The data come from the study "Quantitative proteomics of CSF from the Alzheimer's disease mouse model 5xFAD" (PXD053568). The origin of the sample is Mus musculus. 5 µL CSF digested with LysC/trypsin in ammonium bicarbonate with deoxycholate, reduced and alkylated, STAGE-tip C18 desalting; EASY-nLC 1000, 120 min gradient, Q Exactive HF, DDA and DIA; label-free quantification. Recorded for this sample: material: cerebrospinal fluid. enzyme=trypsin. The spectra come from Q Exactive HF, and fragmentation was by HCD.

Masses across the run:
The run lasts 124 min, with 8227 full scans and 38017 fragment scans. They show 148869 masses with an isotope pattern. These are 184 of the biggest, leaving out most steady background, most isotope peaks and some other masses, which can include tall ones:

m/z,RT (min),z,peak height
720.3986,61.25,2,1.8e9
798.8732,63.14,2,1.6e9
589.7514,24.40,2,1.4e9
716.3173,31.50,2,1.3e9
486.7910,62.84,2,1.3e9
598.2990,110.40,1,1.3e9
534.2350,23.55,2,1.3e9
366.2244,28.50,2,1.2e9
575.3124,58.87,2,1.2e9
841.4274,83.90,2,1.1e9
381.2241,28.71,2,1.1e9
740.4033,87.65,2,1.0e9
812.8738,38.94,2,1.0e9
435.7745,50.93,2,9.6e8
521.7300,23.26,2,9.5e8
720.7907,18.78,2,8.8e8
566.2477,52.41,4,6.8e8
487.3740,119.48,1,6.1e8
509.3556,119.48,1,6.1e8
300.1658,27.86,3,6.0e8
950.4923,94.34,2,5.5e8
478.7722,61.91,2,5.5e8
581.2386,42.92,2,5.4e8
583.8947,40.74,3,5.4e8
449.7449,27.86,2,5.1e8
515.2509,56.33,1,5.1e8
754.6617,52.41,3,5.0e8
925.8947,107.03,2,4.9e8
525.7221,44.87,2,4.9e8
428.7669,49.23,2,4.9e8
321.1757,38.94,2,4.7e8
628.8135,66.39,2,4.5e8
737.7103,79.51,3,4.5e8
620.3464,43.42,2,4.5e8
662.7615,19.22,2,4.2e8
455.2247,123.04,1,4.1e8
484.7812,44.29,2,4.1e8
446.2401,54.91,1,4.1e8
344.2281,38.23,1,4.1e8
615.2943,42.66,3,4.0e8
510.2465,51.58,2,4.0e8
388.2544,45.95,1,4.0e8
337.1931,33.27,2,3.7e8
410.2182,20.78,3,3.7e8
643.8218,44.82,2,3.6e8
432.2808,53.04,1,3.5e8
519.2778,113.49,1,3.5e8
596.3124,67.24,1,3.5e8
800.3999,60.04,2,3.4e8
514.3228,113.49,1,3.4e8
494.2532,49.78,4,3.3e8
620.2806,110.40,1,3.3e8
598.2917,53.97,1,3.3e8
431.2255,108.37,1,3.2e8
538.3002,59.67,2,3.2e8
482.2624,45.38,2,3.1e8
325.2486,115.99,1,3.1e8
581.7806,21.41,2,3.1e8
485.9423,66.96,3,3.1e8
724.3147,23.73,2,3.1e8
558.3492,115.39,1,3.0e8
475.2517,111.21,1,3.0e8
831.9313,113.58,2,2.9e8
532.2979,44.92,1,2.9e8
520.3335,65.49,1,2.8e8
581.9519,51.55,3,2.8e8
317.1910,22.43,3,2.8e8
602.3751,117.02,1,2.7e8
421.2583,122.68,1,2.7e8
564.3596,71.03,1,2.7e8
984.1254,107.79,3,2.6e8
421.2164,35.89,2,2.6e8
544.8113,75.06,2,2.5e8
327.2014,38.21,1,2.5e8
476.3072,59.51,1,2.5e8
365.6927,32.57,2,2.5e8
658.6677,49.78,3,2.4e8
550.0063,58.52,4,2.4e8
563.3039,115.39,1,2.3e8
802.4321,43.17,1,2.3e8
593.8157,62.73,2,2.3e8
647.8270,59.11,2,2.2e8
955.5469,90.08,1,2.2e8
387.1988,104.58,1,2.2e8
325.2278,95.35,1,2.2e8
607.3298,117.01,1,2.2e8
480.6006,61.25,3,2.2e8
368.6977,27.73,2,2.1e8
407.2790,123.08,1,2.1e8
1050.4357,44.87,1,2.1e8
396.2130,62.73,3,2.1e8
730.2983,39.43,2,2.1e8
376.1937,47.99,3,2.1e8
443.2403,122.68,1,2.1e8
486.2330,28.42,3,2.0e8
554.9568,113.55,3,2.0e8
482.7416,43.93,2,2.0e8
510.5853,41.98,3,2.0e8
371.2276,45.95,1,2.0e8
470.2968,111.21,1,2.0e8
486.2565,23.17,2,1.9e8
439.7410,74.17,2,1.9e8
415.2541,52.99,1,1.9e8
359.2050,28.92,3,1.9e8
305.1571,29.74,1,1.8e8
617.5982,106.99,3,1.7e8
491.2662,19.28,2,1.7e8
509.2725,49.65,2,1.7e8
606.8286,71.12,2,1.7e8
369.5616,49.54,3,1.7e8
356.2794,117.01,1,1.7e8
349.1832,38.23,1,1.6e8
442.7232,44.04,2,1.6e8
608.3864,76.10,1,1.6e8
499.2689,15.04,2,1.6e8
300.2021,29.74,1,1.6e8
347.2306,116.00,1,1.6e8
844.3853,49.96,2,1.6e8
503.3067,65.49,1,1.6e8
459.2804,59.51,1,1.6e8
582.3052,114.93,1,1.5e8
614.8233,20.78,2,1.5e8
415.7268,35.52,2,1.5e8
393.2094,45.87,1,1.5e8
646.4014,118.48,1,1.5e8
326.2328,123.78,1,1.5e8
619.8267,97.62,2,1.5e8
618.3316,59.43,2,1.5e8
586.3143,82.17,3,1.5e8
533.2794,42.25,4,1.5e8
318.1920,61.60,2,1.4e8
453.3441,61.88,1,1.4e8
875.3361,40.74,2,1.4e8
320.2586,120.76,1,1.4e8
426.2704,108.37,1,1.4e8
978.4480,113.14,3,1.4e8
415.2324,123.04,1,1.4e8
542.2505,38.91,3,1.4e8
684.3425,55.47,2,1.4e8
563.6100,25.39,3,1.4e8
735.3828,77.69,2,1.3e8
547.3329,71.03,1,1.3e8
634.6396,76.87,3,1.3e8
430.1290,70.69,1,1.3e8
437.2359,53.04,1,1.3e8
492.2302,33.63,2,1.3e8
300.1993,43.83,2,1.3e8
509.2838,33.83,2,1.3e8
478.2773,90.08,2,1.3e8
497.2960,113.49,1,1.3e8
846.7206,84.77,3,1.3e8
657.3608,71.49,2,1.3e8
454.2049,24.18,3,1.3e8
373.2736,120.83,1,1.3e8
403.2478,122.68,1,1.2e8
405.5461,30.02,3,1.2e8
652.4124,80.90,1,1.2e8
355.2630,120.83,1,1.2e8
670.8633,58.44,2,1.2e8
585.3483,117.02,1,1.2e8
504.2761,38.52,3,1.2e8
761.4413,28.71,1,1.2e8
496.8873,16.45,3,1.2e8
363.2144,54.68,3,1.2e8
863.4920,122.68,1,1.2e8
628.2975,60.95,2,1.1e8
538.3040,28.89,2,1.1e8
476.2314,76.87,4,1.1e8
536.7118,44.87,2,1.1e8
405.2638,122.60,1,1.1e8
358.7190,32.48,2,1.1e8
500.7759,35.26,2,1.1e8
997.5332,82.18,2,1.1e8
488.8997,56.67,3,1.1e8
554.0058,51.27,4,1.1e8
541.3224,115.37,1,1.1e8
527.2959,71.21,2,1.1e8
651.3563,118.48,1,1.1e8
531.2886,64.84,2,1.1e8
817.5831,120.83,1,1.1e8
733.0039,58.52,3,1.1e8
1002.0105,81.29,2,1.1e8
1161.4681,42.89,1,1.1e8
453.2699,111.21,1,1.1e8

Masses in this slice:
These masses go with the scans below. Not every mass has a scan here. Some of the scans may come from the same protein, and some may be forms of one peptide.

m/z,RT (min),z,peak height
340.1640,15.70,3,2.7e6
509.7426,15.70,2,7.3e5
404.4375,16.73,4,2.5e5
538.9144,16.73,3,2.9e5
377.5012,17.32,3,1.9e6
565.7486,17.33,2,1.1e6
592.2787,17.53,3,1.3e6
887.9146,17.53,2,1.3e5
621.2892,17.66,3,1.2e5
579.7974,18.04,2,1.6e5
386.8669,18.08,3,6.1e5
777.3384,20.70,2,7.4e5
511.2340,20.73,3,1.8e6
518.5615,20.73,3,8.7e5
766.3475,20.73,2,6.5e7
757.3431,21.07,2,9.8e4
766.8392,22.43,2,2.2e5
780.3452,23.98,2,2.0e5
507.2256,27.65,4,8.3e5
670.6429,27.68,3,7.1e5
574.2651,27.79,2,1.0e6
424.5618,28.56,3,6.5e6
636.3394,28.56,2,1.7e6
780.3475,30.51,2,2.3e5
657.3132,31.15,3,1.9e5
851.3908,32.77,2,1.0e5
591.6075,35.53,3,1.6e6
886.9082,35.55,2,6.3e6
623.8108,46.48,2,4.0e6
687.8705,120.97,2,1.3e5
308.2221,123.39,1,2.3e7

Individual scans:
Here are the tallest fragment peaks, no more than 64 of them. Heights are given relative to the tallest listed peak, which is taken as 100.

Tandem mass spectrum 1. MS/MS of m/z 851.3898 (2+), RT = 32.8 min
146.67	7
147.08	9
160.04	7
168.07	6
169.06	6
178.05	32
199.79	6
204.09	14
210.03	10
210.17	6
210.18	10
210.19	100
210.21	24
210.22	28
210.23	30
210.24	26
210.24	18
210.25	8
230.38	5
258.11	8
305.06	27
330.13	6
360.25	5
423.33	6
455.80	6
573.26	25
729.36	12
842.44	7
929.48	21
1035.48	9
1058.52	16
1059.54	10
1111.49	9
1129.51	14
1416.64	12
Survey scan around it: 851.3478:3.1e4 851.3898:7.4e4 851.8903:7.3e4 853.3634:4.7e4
Fragment assignments: y1+ at 147.08, y5+ at 573.26, y6+ at 729.36, y7+ at 842.44, y8+ at 929.48, y9+ at 1058.52, y12+ at 1416.64, b10+ at 1129.51, y2-NH3+ at 258.11, b2-H2O+ at 169.06, b10-H2O+ at 1111.49, int(VDD) at 330.13
Ranking:
1. EGVDDQESLRPSNQQ [high, 99%]

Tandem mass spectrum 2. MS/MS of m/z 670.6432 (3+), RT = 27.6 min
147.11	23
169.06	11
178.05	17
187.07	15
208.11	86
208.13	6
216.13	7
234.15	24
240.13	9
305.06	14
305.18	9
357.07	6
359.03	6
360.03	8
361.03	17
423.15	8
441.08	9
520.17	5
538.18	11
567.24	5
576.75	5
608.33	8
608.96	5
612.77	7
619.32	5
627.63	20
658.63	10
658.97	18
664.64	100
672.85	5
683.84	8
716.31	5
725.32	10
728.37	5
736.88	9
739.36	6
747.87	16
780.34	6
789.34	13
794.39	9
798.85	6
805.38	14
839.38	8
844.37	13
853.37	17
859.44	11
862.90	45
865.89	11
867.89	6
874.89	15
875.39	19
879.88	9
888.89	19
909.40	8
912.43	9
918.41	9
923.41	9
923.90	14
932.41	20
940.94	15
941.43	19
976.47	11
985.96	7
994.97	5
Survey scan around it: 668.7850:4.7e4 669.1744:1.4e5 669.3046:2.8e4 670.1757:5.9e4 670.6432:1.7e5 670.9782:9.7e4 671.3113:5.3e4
Fragment assignments: y1+ at 147.11, y2+ at 234.15, y3+ at 305.18, y8+ at 859.44, y11++ at 608.33, y12++ at 672.85, y13++ at 736.88, y14++ at 794.39, y15++ at 862.90, y16++ at 912.43, y17++ at 940.94, y17+++ at 627.63, b2+ at 187.07, b4+ at 423.15, b5+ at 538.18, b13++ at 725.32, b14++ at 789.34, b15++ at 853.37, b16++ at 888.89, b17++ at 932.41, y2-H2O+ at 216.13, y13-NH3++ at 728.37, b2-H2O+ at 169.06, b5-H2O+ at 520.17, b10-H2O++ at 567.24, b13-H2O++ at 716.31, b14-H2O++ at 780.34, b15-H2O++ at 844.37, b16-H2O++ at 879.88, b17-H2O++ at 923.41, b17-NH3++ at 923.90, p-H2O+++ at 664.64
Ranking:
1. EGVDDQESLRPSNQQASK, carrying a sodium ion in place of a proton (+21.982 Da) at an undetermined site [fairly high, 90%]

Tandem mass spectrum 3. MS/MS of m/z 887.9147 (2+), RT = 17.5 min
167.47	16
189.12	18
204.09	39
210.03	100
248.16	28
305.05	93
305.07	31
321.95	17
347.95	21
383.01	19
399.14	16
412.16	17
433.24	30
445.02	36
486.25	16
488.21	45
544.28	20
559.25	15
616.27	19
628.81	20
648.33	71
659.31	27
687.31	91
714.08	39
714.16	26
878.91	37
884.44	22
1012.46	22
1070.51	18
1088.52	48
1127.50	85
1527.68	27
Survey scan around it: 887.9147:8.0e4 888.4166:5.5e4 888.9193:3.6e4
Fragment assignments: y2+ at 248.16, y4+ at 433.24, y6+ at 648.33, y10+ at 1088.52, b4+ at 488.21, b5+ at 559.25, b6+ at 616.27, b7+ at 687.31, b10+ at 1012.46, b11+ at 1127.50, b15+ at 1527.68, y10-H2O+ at 1070.51, a7+ at 659.31, p-H2O++ at 878.91
Ranking:
1. SREDAGAPVEDSQGQTK [high, 99%]

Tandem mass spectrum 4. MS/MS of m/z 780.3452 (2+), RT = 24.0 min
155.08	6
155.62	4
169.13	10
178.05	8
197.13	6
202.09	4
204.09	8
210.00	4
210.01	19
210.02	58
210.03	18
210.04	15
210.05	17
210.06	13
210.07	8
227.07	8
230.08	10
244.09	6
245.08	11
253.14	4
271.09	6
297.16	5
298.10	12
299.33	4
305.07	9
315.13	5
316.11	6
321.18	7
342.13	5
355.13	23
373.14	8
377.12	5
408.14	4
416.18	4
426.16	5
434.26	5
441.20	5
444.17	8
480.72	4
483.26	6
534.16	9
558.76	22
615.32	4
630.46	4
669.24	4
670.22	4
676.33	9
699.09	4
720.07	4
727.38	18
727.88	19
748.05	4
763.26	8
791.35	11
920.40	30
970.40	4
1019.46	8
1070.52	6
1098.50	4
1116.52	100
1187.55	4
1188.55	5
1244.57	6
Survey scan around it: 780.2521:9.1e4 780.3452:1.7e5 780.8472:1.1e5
Fragment assignments: y6+ at 676.33, y7+ at 791.35, y8+ at 920.40, y9+ at 1019.46, y10+ at 1116.52, y10++ at 558.76, y11+ at 1187.55, y12+ at 1244.57, b2+ at 245.08, b3+ at 316.11, b4+ at 373.14, b5+ at 444.17, y10-H2O+ at 1098.50, b2-H2O+ at 227.07, b3-H2O+ at 298.10, b4-H2O+ at 355.13, b5-H2O+ at 426.16, a5+ at 416.18, int(PV-CO) at 169.13, int(PV) at 197.13, int(S(fo)Q) at 244.09, int(AGAP) at 297.16, int(DAGA) at 315.13, int(PVED) at 441.20, y11+ M+1 at 1188.55
Ranking:
1. EDAGAPVEDS(fo)QGQTK [medium, 65%]
2. EDAGAPVEDSQGQT(fo)K [very low, 20%]
The peaks do not settle the modification site.

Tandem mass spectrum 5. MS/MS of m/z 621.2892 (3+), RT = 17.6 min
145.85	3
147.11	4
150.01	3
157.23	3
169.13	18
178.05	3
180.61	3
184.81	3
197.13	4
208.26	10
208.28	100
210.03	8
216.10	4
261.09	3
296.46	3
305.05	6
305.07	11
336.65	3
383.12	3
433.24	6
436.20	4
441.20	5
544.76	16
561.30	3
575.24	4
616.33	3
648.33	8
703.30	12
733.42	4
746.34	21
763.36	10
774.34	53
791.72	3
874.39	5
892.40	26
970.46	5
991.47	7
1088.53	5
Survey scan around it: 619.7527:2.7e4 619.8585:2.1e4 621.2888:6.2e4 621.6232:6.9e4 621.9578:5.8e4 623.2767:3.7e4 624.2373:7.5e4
Against scan 3, this peptide measures about 87.03 Da heavier. Shared peaks include scan 3's y4+, y6+ and y10+. Moved by the same mass: that scan's b4+ to 575.24 (b5+ here), b6+ to 703.30 (b7+ here), b7+ to 774.34 (b8+ here).
Fragment assignments: y1+ at 147.11, y4+ at 433.24, y5+ at 561.30, y6+ at 648.33, y7+ at 763.36, y8+ at 892.40, y9+ at 991.47, y10+ at 1088.53, y10++ at 544.76, b5+ at 575.24, b7+ at 703.30, b8+ at 774.34, b9++ at 436.20, b10+ at 970.46, y8-H2O+ at 874.39, a8+ at 746.34, int(PV-CO) at 169.13, int(PV) at 197.13, int(SQ) at 216.10, int(PVED) at 441.20
Ranking:
1. SSREDAGAPVEDSQGQTK [high, 99%]

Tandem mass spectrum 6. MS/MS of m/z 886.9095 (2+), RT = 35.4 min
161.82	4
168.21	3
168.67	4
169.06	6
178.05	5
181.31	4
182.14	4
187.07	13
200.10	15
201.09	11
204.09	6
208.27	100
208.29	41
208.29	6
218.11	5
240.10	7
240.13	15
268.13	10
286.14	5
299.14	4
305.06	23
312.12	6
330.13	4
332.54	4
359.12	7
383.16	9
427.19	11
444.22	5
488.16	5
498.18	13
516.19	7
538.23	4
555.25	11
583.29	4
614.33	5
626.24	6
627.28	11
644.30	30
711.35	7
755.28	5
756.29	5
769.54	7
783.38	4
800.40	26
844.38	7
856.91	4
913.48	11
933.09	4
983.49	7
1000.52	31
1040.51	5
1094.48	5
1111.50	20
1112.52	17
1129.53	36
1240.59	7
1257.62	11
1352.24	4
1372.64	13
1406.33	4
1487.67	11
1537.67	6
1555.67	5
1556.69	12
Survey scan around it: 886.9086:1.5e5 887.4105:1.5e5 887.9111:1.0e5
Against scan 1, the neutral mass is about 71.04 Da heavier. Moved by the same mass: that scan's y1+ to 218.11 (y2+ here), y5+ to 644.30 (y6+ here), y6+ to 800.40 (y7+ here), y7+ to 913.48 (y8+ here), y8+ to 1000.52 (y9+ here).
Fragment assignments: y2+ at 218.11, y6+ at 644.30, y7+ at 800.40, y8+ at 913.48, y9+ at 1000.52, y11+ at 1257.62, y12+ at 1372.64, y13+ at 1487.67, b2+ at 187.07, b3+ at 286.14, b5+ at 516.19, y2-H2O+ at 200.10, y2-NH3+ at 201.09, y6-NH3+ at 627.28, y7-NH3+ at 783.38, y9-NH3+ at 983.49, y10-NH3+ at 1112.52, y11-NH3+ at 1240.59, b2-H2O+ at 169.06, b3-H2O+ at 268.13, b4-H2O+ at 383.16, b5-H2O+ at 498.18, b6-H2O+ at 626.24, b7-H2O+ at 755.28, b10-H2O+ at 1111.50, int(PSN) at 299.14, int(DDQ) at 359.12, int(PSNQ) at 427.19, int(DDQE) at 488.16, int(PSNQQ) at 555.25
Ranking:
1. EGVDDQESLRPSNQQA [high, 99%]

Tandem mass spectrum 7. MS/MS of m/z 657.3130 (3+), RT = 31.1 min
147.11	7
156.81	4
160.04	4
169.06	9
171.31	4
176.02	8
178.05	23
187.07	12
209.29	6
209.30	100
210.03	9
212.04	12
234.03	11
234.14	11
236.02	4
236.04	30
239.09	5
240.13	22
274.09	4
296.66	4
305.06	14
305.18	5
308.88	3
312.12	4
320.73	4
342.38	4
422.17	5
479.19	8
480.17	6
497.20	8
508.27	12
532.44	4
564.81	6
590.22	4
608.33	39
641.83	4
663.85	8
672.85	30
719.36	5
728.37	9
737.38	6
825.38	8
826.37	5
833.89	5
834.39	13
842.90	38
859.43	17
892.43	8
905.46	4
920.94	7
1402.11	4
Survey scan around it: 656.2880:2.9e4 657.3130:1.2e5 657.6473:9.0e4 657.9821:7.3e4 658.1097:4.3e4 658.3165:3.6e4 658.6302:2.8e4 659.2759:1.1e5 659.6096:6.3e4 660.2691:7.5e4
Fragment assignments: y1+ at 147.11, y2+ at 234.14, y3+ at 305.18, y8+ at 859.43, y9++ at 508.27, y10++ at 564.81, y11++ at 608.33, y12++ at 672.85, y15++ at 842.90, y16++ at 892.43, y17++ at 920.94, b2+ at 187.07, y12-H2O++ at 663.85, y13-NH3++ at 728.37, y15-H2O++ at 833.89, y15-NH3++ at 834.39, b2-H2O+ at 169.06, b5-H2O+ at 480.17, int(VD(-h2o)D) at 312.12
Ranking:
1. EGVD(-h2o)DQESLRPSNQQASK [low, 45%]
2. EGVDD(-h2o)QESLRPSNQQASK [low, 45%]
The peaks do not settle the modification site.

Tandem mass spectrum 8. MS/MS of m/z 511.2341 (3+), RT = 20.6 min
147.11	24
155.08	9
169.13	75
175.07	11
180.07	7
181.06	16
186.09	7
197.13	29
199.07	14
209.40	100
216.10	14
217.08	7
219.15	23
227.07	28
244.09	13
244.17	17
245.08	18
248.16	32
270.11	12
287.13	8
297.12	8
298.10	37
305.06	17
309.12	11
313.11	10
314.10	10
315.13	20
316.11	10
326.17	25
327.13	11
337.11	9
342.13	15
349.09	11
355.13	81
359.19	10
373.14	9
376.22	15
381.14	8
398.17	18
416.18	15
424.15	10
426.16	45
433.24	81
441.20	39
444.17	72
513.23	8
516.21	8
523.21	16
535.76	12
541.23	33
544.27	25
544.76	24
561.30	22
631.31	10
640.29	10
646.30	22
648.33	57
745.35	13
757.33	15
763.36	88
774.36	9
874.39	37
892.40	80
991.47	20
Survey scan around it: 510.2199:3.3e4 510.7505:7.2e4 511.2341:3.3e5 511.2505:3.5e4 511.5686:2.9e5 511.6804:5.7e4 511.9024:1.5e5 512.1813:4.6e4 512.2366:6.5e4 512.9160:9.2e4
Relative to scan 3, this peptide measures about 243.13 Da lighter. Shared peaks include that scan's y2+, y4+ and y6+. Shifted by that mass: that scan's b4+ to 245.08 (b2+ here), b5+ to 316.11 (b3+ here), b6+ to 373.14 (b4+ here), b7+ to 444.17 (b5+ here).
Fragment assignments: y1+ at 147.11, y2+ at 248.16, y3+ at 376.22, y4+ at 433.24, y5+ at 561.30, y6+ at 648.33, y7+ at 763.36, y8+ at 892.40, y9+ at 991.47, y10++ at 544.76, b2+ at 245.08, b3+ at 316.11, b4+ at 373.14, b5+ at 444.17, b6+ at 541.23, b7+ at 640.29, y3-NH3+ at 359.19, y5-NH3+ at 544.27, y6-NH3+ at 631.31, y7-H2O+ at 745.35, y8-H2O+ at 874.39, y10-H2O++ at 535.76, b2-H2O+ at 227.07, b3-H2O+ at 298.10, b4-H2O+ at 355.13, b5-H2O+ at 426.16, b6-H2O+ at 523.21, a2+ at 217.08, a5+ at 416.18, a6+ at 513.23, int(PV-CO) at 169.13, int(QG) at 186.09, int(PV) at 197.13, int(SQ) at 216.10, int(DAG) at 244.09, int(GQT) at 287.13, int(DAGA) at 315.13, int(PVE) at 326.17, int(PVED) at 441.20
Ranking:
1. EDAGAPVEDSQGQTK [high, 99%]

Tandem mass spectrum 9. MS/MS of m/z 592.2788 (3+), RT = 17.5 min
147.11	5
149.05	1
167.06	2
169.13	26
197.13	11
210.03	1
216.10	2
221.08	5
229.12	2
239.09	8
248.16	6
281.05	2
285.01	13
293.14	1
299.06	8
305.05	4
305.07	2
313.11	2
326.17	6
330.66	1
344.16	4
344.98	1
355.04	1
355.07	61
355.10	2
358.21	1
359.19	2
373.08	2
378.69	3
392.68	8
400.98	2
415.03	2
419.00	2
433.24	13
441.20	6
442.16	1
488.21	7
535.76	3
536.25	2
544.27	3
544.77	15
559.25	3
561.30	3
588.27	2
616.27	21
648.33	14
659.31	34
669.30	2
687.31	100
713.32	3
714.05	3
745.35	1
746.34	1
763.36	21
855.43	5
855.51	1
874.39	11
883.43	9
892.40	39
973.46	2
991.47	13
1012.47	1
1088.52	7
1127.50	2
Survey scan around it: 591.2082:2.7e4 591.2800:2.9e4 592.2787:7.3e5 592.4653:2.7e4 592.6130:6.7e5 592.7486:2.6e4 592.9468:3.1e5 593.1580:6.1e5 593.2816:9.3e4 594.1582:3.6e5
The same neutral mass as scan 3, at another charge and at about the same time. Shared peaks include that scan's b6+, b7+, b10+, b11+, y2+, y4+, y6+ and y10+.
Fragment assignments: y1+ at 147.11, y2+ at 248.16, y4+ at 433.24, y5+ at 561.30, y6+ at 648.33, y7+ at 763.36, y8+ at 892.40, y9+ at 991.47, y10+ at 1088.52, y10++ at 544.77, b4+ at 488.21, b5+ at 559.25, b6+ at 616.27, b7+ at 687.31, b7++ at 344.16, b8++ at 392.68, b9+ at 883.43, b10+ at 1012.47, b11+ at 1127.50, y3-H2O+ at 358.21, y3-NH3+ at 359.19, y5-NH3+ at 544.27, y7-H2O+ at 745.35, y7-NH3+ at 746.34, y8-H2O+ at 874.39, y9-H2O+ at 973.46, y10-H2O++ at 535.76, y10-NH3++ at 536.25, b7-H2O+ at 669.30, a6+ at 588.27, a7+ at 659.31, a9+ at 855.43, int(PV-CO) at 169.13, int(PV) at 197.13, int(SQ) at 216.10, int(VE) at 229.12, int(PVE) at 326.17, int(PVED) at 441.20
Ranking:
1. SREDAGAPVEDSQGQTK [high, 99%]

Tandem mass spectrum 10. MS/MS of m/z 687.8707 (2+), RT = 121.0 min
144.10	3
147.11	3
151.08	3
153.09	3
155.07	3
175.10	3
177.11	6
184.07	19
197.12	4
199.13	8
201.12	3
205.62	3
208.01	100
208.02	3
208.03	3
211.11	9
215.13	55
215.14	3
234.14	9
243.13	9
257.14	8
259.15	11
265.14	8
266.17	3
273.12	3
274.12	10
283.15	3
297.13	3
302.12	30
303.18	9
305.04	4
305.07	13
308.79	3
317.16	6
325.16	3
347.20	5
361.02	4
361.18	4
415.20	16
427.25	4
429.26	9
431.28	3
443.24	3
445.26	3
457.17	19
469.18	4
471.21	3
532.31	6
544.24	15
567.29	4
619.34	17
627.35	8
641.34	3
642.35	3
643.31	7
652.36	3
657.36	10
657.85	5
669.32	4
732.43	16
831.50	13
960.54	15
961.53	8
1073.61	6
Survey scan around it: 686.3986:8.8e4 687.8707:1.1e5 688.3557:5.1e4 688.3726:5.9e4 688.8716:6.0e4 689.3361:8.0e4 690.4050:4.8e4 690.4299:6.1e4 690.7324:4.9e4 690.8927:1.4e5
Fragment assignments: y1+ at 147.11, y2+ at 234.14, y5+ at 532.31, y6+ at 619.34, y7+ at 732.43, y8+ at 831.50, y9+ at 960.54, y10+ at 1073.61, b2+ at 302.12, b3+ at 415.20, b4+ at 544.24, b5+ at 643.31, a2+ at 274.12, int(SNA) at 273.12
Ranking:
1. (fo)-C(cam)IIEVLSNALSK [fairly high, 90%]

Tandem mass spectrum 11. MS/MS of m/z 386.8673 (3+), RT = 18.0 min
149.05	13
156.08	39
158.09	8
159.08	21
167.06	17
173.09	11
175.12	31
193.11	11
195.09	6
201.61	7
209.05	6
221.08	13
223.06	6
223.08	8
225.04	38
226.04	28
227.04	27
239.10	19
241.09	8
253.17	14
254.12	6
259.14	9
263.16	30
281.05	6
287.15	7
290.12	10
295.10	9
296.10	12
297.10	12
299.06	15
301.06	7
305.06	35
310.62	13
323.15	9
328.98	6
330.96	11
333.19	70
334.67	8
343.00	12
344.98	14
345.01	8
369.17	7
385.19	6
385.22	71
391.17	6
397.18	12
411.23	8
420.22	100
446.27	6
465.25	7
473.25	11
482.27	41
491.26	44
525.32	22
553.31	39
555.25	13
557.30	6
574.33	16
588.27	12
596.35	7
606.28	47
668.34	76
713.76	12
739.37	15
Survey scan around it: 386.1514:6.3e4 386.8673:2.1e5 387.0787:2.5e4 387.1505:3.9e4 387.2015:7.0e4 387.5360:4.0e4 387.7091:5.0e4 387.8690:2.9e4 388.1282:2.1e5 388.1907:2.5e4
Fragment assignments: y1+ at 175.12, y3+ at 333.19, y4+ at 420.22, y5+ at 491.26, y6+ at 606.28, b3+ at 385.22, b3++ at 193.11, b4+ at 482.27, b5+ at 553.31, b6+ at 668.34, b6++ at 334.67, b7+ at 739.37, y1-NH3+ at 158.09, y2-NH3+ at 259.14, y4-H2O++ at 201.61, y5-H2O+ at 473.25, y6-H2O+ at 588.27, b2-NH3+ at 253.17, b4-NH3+ at 465.25, a5+ at 525.32, int(AS) at 159.08
Ranking:
1. LRDPADASGTR [high, 99%]

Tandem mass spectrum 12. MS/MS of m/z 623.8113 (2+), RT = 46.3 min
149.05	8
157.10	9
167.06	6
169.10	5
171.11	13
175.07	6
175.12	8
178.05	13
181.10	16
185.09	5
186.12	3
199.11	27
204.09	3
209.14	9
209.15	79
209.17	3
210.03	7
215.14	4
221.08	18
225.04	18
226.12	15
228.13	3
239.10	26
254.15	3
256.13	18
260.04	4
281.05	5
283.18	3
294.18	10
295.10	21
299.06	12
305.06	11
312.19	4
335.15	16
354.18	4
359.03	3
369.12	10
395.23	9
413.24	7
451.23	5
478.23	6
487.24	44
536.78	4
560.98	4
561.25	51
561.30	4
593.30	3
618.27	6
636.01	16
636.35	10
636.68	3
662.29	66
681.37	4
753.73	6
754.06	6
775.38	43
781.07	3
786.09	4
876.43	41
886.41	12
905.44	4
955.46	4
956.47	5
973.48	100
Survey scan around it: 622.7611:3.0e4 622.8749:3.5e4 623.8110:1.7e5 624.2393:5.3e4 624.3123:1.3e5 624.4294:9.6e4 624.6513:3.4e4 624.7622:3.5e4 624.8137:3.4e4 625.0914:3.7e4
Fragment assignments: y1+ at 175.12, y2+ at 335.15, y4+ at 561.25, y5+ at 662.29, y6+ at 775.38, y7+ at 876.43, y8+ at 973.48, y8++ at 487.24, y9++ at 536.78, b2+ at 175.07, y8-H2O+ at 955.46, y8-H2O++ at 478.23, b3-H2O+ at 256.13, int(PT-CO) at 171.11, int(PT-H2O) at 181.10, int(PT) at 199.11, int(TI) at 215.14, int(PTI-H2O) at 294.18, int(PTI) at 312.19, int(PTIT) at 413.24, y8-H2O+ M+1 at 956.47
Ranking:
1. SSVPTITPEC(cam)R [high, 99%]

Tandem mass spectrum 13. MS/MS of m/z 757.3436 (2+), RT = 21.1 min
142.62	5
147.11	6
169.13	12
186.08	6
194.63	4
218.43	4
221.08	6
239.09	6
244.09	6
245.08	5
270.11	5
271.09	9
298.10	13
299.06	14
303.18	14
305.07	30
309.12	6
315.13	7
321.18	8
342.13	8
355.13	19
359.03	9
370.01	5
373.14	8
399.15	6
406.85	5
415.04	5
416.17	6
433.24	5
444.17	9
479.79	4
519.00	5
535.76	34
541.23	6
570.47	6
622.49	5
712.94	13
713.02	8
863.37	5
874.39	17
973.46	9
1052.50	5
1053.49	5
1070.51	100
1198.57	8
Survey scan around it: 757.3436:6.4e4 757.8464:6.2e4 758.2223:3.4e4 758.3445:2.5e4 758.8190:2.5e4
Fragment assignments: y1+ at 147.11, y4+ at 433.24, y8+ at 874.39, y9+ at 973.46, y10+ at 1070.51, y10++ at 535.76, y12+ at 1198.57, b2+ at 245.08, b4+ at 373.14, b5+ at 444.17, b6+ at 541.23, y10-H2O+ at 1052.50, y10-NH3+ at 1053.49, b3-H2O+ at 298.10, b4-H2O+ at 355.13, a5+ at 416.17, int(DAG) at 244.09, int(DAGA) at 315.13
Ranking:
1. EDAGAPVED(-h2o)SQGQTK [low, 45%]
2. EDAGAPVEDS(-h2o)QGQTK [very low, 20%]
3. EDAGAPVE(-h2o)DSQGQTK [very low, 20%]
The peaks do not settle the modification site.

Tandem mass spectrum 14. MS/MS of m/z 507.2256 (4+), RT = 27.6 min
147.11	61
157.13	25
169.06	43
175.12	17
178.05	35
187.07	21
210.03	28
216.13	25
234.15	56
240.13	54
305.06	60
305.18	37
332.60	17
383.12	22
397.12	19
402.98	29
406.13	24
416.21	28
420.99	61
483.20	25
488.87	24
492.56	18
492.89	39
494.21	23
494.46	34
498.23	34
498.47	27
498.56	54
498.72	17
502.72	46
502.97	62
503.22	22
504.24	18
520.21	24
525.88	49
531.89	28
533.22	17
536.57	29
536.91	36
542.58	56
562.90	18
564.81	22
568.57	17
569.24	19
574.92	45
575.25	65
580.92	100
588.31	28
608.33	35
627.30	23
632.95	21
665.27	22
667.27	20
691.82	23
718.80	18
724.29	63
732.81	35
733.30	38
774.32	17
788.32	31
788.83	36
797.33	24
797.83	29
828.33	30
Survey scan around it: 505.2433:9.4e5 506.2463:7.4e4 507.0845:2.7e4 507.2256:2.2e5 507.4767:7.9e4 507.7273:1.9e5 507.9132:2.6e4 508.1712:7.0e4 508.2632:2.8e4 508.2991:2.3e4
Fragment assignments: no ion series assigned
Ranking: not identified

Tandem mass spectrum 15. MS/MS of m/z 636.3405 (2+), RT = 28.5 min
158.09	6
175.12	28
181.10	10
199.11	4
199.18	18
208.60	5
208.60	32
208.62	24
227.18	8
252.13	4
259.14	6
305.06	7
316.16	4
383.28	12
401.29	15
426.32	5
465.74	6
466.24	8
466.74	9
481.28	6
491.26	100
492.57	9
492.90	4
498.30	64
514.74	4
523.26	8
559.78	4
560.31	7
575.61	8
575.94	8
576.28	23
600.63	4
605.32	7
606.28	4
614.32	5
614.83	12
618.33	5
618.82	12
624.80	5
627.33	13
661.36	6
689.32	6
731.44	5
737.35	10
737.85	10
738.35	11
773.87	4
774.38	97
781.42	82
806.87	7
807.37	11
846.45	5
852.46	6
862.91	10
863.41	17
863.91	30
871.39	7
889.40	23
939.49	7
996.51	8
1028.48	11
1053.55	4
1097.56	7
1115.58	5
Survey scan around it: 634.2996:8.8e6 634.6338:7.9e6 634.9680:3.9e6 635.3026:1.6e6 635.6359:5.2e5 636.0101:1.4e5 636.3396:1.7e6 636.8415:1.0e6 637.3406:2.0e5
Against scan 11, this peptide measures about 113.09 Da heavier. Recurring here: that scan's y1+, y5+ and y6+. Shifted by that mass: that scan's b3+ to 498.30 (b4+ here), b6+ to 781.42 (b7+ here), b7+ to 852.46 (b8+ here).
Fragment assignments: y1+ at 175.12, y5+ at 491.26, y6+ at 606.28, y8+ at 774.38, y9+ at 889.40, y10++ at 523.26, b2+ at 227.18, b3+ at 383.28, b4+ at 498.30, b7+ at 781.42, b8+ at 852.46, b9+ at 939.49, b10+ at 996.51, b11+ at 1097.56, y1-NH3+ at 158.09, y2-NH3+ at 259.14, y3-NH3+ at 316.16, y9-H2O+ at 871.39, y10-NH3+ at 1028.48, y10-NH3++ at 514.74, b4-NH3+ at 481.28, a2+ at 199.18, p-H2O++ at 627.33
Ranking:
1. LLRDPADASGTR [high, 99%]

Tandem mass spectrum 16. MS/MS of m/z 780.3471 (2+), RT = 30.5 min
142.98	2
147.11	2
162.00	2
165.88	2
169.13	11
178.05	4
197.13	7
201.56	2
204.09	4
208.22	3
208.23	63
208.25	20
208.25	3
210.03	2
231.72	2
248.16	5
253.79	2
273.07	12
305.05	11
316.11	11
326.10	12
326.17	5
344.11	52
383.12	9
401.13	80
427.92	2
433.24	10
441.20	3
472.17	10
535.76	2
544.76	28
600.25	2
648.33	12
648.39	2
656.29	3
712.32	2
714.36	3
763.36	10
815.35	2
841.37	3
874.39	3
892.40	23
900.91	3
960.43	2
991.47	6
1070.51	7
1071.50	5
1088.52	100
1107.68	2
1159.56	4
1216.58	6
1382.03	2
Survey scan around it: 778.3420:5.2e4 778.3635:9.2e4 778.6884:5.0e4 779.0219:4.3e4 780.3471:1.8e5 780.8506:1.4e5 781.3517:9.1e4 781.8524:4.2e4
Compared with scan 8, this peptide measures about 28.00 Da heavier. Recurring here: that scan's y1+, y2+, y4+, y6+, y7+, y8+, y9+ and y10++. Moved by the same mass: that scan's b2+ to 273.07, b3+ to 344.11, b4+ to 401.13, b5+ to 472.17.
Fragment assignments: y1+ at 147.11, y2+ at 248.16, y4+ at 433.24, y6+ at 648.33, y7+ at 763.36, y8+ at 892.40, y9+ at 991.47, y10+ at 1088.52, y10++ at 544.76, y11+ at 1159.56, y12+ at 1216.58, b2+ at 273.07, b3+ at 344.11, b4+ at 401.13, b5+ at 472.17, y8-H2O+ at 874.39, y10-H2O+ at 1070.51, y10-NH3+ at 1071.50, y10-H2O++ at 535.76, b3-H2O+ at 326.10, b4-H2O+ at 383.12, a3+ at 316.11, int(PV-CO) at 169.13, int(PV) at 197.13, int(PVE) at 326.17, int(PVED) at 441.20, int(PVEDSQ) at 656.29
Ranking:
1. (fo)-EDAGAPVEDSQGQTK [fairly high, 90%]

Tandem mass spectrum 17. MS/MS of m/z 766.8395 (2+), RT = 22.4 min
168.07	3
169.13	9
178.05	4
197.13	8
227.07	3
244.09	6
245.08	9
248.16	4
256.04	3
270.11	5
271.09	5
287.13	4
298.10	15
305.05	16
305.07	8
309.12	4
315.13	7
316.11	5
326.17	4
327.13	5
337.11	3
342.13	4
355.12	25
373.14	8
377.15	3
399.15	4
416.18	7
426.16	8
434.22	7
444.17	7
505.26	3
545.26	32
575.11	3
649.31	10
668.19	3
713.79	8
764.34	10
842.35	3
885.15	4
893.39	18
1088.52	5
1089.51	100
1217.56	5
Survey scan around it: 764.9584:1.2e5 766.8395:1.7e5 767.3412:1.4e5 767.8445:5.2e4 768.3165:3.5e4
Compared with scan 8, this peptide measures about 0.98 Da heavier. Recurring here: that scan's b2+, b3+, b4+, b5+ and y2+. Moved by the same mass, divided by the ion's charge: that scan's y4+ to 434.22, y6+ to 649.31, y7+ to 764.34, y8+ to 893.39, y10++ to 545.26.
Fragment assignments: y2+ at 248.16, y4+ at 434.22, y6+ at 649.31, y7+ at 764.34, y8+ at 893.39, y10+ at 1089.51, y10++ at 545.26, y12+ at 1217.56, b2+ at 245.08, b3+ at 316.11, b4+ at 373.14, b5+ at 444.17, b2-H2O+ at 227.07, b3-H2O+ at 298.10, b4-H2O+ at 355.12, b5-H2O+ at 426.16, a5+ at 416.18, int(PV-CO) at 169.13, int(PV) at 197.13, int(DAG) at 244.09, int(QGQ(deam)) at 315.13, int(PVE) at 326.17
Ranking:
1. EDAGAPVEDSQGQ(deam)TK [fairly high, 90%]

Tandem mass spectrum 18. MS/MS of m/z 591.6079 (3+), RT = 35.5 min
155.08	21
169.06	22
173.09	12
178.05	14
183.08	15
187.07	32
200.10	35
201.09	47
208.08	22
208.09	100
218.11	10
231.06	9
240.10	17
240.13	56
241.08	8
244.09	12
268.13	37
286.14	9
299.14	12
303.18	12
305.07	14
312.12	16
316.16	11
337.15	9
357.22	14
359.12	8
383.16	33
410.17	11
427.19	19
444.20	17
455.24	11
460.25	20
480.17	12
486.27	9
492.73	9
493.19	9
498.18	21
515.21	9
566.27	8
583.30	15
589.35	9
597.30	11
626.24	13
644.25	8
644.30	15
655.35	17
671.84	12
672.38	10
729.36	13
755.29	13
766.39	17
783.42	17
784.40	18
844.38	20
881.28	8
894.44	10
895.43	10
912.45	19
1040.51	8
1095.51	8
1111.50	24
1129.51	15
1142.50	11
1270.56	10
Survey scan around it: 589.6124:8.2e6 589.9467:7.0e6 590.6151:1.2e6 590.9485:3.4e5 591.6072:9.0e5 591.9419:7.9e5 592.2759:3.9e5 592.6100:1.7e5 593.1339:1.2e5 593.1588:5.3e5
The same neutral mass as scan 6, in a different charge state and at about the same time. Shared peaks include that scan's b2+, b3+, y2+ and y6+.
Fragment assignments: y2+ at 218.11, y6+ at 644.30, b2+ at 187.07, b3+ at 286.14, b6+ at 644.25, b10+ at 1129.51, y2-H2O+ at 200.10, y2-NH3+ at 201.09, b2-H2O+ at 169.06, b3-H2O+ at 268.13, b4-H2O+ at 383.16, b5-H2O+ at 498.18, b6-H2O+ at 626.24, b7-H2O+ at 755.29, b10-H2O+ at 1111.50, int(PSN) at 299.14, int(SLR) at 357.22, int(DDQ) at 359.12, int(PSNQ) at 427.19, int(RPSN) at 455.24, int(ESLR) at 486.27
Ranking:
1. EGVDDQESLRPSNQQA [fairly high, 90%]

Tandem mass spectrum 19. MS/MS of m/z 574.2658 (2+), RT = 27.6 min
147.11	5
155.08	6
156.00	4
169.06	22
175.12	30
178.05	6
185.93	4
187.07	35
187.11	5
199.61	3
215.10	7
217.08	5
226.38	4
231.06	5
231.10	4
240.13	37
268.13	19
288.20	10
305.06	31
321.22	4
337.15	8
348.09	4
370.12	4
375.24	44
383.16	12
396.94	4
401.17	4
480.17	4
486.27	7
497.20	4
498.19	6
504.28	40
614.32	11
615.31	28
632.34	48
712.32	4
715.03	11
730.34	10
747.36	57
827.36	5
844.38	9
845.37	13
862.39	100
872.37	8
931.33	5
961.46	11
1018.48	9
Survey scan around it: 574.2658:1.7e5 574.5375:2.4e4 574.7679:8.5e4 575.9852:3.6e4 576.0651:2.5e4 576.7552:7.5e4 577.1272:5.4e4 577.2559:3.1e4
Compared with scan 1, this peptide measures about 554.25 Da lighter. Moved by the same mass: that scan's y6+ to 175.12 (y1+ here), y8+ to 375.24 (y3+ here), y9+ to 504.28 (y4+ here), y12+ to 862.39 (y7+ here).
Fragment assignments: y1+ at 175.12, y2+ at 288.20, y3+ at 375.24, y4+ at 504.28, y5+ at 632.34, y6+ at 747.36, y7+ at 862.39, y8+ at 961.46, y9+ at 1018.48, b2+ at 187.07, b4+ at 401.17, y4-H2O+ at 486.27, y5-H2O+ at 614.32, y5-NH3+ at 615.31, y6-NH3+ at 730.34, y7-H2O+ at 844.38, y7-NH3+ at 845.37, b2-H2O+ at 169.06, b3-H2O+ at 268.13, b4-H2O+ at 383.16, b5-H2O+ at 498.19, int(VD-CO) at 187.11, int(VD) at 215.10, int(ES) at 217.08, int(DD) at 231.06
Ranking:
1. EGVDDQESLR [high, 99%]

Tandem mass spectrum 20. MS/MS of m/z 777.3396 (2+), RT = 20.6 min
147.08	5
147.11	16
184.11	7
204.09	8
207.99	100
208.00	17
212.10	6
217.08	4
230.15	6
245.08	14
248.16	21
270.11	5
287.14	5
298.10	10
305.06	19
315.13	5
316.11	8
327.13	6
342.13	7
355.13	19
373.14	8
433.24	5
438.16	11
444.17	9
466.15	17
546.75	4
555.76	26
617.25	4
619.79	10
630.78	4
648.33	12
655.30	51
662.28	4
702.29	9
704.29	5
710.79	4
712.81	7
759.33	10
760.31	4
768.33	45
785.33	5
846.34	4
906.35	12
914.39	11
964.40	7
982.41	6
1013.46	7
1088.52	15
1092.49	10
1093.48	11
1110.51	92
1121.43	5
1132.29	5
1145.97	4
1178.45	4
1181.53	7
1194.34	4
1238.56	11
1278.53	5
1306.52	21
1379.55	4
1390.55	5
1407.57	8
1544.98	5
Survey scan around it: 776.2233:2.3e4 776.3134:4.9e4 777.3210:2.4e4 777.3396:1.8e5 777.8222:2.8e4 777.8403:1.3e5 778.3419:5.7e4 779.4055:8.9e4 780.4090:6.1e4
Against scan 8, this peptide measures about 21.98 Da heavier. The peaks in common include that scan's b2+, b3+, b4+, b5+, y1+, y2+, y4+ and y6+. Shifted by that mass, divided by the ion's charge: scan 8's y7+ to 785.33, y8+ to 914.39, y9+ to 1013.46, y10++ to 555.76.
Fragment assignments: y1+ at 147.11, y2+ at 248.16, y4+ at 433.24, y6+ at 648.33, y7+ at 785.33, y8+ at 914.39, y9+ at 1013.46, y10+ at 1110.51, y10++ at 555.76, y11+ at 1181.53, y12+ at 1238.56, y12++ at 619.79, y13++ at 655.30, y14++ at 712.81, b2+ at 245.08, b3+ at 316.11, b4+ at 373.14, b5+ at 444.17, b9+ at 906.35, b11+ at 1121.43, b12+ at 1178.45, b13+ at 1306.52, b14+ at 1407.57, y2-H2O+ at 230.15, y10-H2O+ at 1092.49, y10-NH3+ at 1093.48, y10-H2O++ at 546.75, b3-H2O+ at 298.10, b4-H2O+ at 355.13, b14-NH3+ at 1390.55, a2+ at 217.08, a13+ at 1278.53, p-H2O++ at 768.33, int(GQT) at 287.14, int(DAGA) at 315.13
Ranking:
1. EDAGAPVEDSQGQTK with a sodium ion in place of a proton (+21.982 Da); the site is not settled [fairly high, 90%]

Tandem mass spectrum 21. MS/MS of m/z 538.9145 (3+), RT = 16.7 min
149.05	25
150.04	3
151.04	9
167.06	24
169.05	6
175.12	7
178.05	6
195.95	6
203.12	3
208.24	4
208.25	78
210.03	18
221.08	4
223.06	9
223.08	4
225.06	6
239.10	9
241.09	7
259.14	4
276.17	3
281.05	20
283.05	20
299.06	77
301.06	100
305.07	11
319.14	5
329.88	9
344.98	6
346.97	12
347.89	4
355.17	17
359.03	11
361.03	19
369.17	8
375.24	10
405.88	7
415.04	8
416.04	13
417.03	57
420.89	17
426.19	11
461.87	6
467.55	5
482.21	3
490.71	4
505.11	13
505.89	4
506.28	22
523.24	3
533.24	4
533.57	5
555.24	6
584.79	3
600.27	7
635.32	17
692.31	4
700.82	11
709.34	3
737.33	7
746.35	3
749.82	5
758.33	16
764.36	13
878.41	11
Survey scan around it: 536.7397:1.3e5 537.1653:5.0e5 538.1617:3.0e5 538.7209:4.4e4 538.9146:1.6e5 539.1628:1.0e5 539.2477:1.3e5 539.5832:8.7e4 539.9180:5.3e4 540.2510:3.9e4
Fragment assignments: y1+ at 175.12, y2+ at 276.17, y3+ at 375.24, y4+ at 506.28, y5+ at 635.32, y6+ at 764.36, y7+ at 878.41, y11++ at 700.82, y11+++ at 467.55, y12++ at 758.33, y12+++ at 505.89, b5+ at 600.27, b6+ at 737.33, b6++ at 369.17, b7++ at 426.19, b8++ at 490.71, b9++ at 555.24, y2-NH3+ at 259.14, y6-H2O+ at 746.35, y11-NH3++ at 692.31, y12-NH3++ at 749.82, a6+ at 709.34, p-NH3+++ at 533.24, p-NH3+++ M+1 at 533.57
Ranking:
1. VDNRDHNEEMVTR [high, 99%]

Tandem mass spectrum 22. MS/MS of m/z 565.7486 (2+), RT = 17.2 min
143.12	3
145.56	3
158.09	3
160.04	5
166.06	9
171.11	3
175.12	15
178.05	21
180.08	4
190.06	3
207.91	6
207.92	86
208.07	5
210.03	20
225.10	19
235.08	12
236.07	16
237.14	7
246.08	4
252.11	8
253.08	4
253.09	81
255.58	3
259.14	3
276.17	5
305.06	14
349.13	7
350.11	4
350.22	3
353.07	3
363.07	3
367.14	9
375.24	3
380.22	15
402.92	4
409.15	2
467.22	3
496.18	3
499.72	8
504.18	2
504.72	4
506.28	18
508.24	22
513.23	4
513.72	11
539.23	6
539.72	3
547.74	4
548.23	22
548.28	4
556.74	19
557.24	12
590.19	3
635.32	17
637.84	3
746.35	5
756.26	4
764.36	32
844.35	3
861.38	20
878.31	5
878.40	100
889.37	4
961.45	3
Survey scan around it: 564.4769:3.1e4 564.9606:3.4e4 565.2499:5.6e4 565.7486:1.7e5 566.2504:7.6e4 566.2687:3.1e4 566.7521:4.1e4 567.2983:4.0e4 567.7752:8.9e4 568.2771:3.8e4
Compared with scan 21, this peptide measures about 484.24 Da lighter. The peaks in common include that scan's y1+, y2+, y3+, y4+, y5+, y6+ and y7+. Moved by the same mass: scan 21's b6+ to 253.09 (b2+ here).
Fragment assignments: y1+ at 175.12, y2+ at 276.17, y3+ at 375.24, y4+ at 506.28, y5+ at 635.32, y6+ at 764.36, y7+ at 878.40, y8++ at 508.24, b2+ at 253.09, b3+ at 367.14, b4+ at 496.18, b6+ at 756.26, y1-NH3+ at 158.09, y2-NH3+ at 259.14, y6-H2O+ at 746.35, y7-NH3+ at 861.38, y8-NH3++ at 499.72, b2-H2O+ at 235.08, b3-H2O+ at 349.13, b3-NH3+ at 350.11, a2+ at 225.10, p-H2O++ at 556.74, p-NH3++ at 557.24, int(HN) at 252.11, int(NEEM) at 504.18
Ranking:
1. DHNEEMVTR [high, 99%]

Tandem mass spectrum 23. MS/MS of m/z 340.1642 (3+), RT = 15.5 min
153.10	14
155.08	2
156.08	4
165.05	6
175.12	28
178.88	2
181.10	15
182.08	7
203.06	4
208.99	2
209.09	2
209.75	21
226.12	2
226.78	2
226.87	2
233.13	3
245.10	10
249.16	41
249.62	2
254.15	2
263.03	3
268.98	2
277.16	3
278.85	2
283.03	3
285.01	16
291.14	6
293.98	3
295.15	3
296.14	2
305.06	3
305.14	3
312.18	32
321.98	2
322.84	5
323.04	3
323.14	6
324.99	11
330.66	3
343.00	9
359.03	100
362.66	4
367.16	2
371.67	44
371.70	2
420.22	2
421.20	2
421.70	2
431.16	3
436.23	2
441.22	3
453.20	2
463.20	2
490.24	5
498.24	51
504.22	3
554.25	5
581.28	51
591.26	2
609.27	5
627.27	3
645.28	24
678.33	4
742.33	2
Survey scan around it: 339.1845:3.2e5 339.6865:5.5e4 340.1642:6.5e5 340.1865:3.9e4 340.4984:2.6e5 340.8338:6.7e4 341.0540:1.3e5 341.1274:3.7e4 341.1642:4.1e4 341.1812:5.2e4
Fragment assignments: y1+ at 175.12, y2+ at 312.18, y3+ at 441.22, y4+ at 498.24, y4++ at 249.62, y5+ at 645.28, y5++ at 323.14, y6+ at 742.33, y6++ at 371.67, y7++ at 453.20, b2+ at 277.16, y2-NH3+ at 295.15, y5-CH4SO+ at 581.28, y5-H2O+ at 627.27, y5-CH4SO++ at 291.14, y6-CH4SO+ at 678.33, y6-H2O++ at 362.66, y7-CH4SO++ at 421.20, a2+ at 249.16, int(PM(ox)) at 245.10, int(PM(ox)GE) at 431.16, y7-CH4SO++ M+1 at 421.70
Ranking:
1. IYPM(ox)GEHR [high, 99%]

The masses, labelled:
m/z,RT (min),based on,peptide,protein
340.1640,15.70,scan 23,IYPM(ox)GEHR,Chgb
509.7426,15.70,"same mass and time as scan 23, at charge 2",IYPM(ox)GEHR,Chgb
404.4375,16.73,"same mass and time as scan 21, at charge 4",VDNRDHNEEMVTR,Chgb
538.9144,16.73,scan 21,VDNRDHNEEMVTR,Chgb
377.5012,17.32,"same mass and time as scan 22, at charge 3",DHNEEMVTR,Chgb
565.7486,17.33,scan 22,DHNEEMVTR,Chgb
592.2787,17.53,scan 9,SREDAGAPVEDSQGQTK,Chgb
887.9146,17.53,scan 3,SREDAGAPVEDSQGQTK,Chgb
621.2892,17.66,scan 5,SSREDAGAPVEDSQGQTK,Chgb
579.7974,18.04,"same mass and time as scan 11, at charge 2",LRDPADASGTR,Chgb
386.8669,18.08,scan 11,LRDPADASGTR,Chgb
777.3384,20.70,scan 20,"EDAGAPVEDSQGQTK and a sodium ion in place of a proton (+21.982 Da), position not fixed by the fragments",Chgb
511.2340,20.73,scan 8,EDAGAPVEDSQGQTK,Chgb
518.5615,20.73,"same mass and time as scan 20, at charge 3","EDAGAPVEDSQGQTK plus a sodium ion in place of a proton (+21.982 Da), site not determined",Chgb
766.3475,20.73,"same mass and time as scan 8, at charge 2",EDAGAPVEDSQGQTK,Chgb
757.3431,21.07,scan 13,EDAGAPVED(-h2o)SQGQTK (site uncertain),Chgb
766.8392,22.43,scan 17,EDAGAPVEDSQGQ(deam)TK,Chgb
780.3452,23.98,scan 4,EDAGAPVEDS(fo)QGQTK (site uncertain),Chgb
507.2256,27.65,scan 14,unlabelled,-
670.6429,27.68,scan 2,EGVDDQESLRPSNQQASK with a sodium ion in place of a proton (+21.982 Da); the site is not settled,Chgb
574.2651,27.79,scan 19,EGVDDQESLR,Chgb
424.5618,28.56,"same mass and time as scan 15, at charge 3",LLRDPADASGTR,Chgb
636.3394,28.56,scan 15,LLRDPADASGTR,Chgb
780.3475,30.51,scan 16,(fo)-EDAGAPVEDSQGQTK,Chgb
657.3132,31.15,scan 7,EGVD(-h2o)DQESLRPSNQQASK (site uncertain),Chgb
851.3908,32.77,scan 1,EGVDDQESLRPSNQQ,Chgb
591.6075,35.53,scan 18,EGVDDQESLRPSNQQA,Chgb
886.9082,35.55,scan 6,EGVDDQESLRPSNQQA,Chgb
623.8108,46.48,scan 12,SSVPTITPEC(cam)R,Chgb
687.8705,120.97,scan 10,(fo)-C(cam)IIEVLSNALSK,Chgb
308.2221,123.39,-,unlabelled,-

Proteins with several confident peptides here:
- Scans 1, 2, 3, 4, 5, 6, 7, 8, 9, 10, 11, 12, 13, 15, 16, 17, 18, 19, 20, 21, 22 and 23: 14 peptides of Secretogranin-1 (Chgb, P16014). These scans cover residues 23-58, 85-96, 99-116, 131-148 and 170-177 of its 677 residues.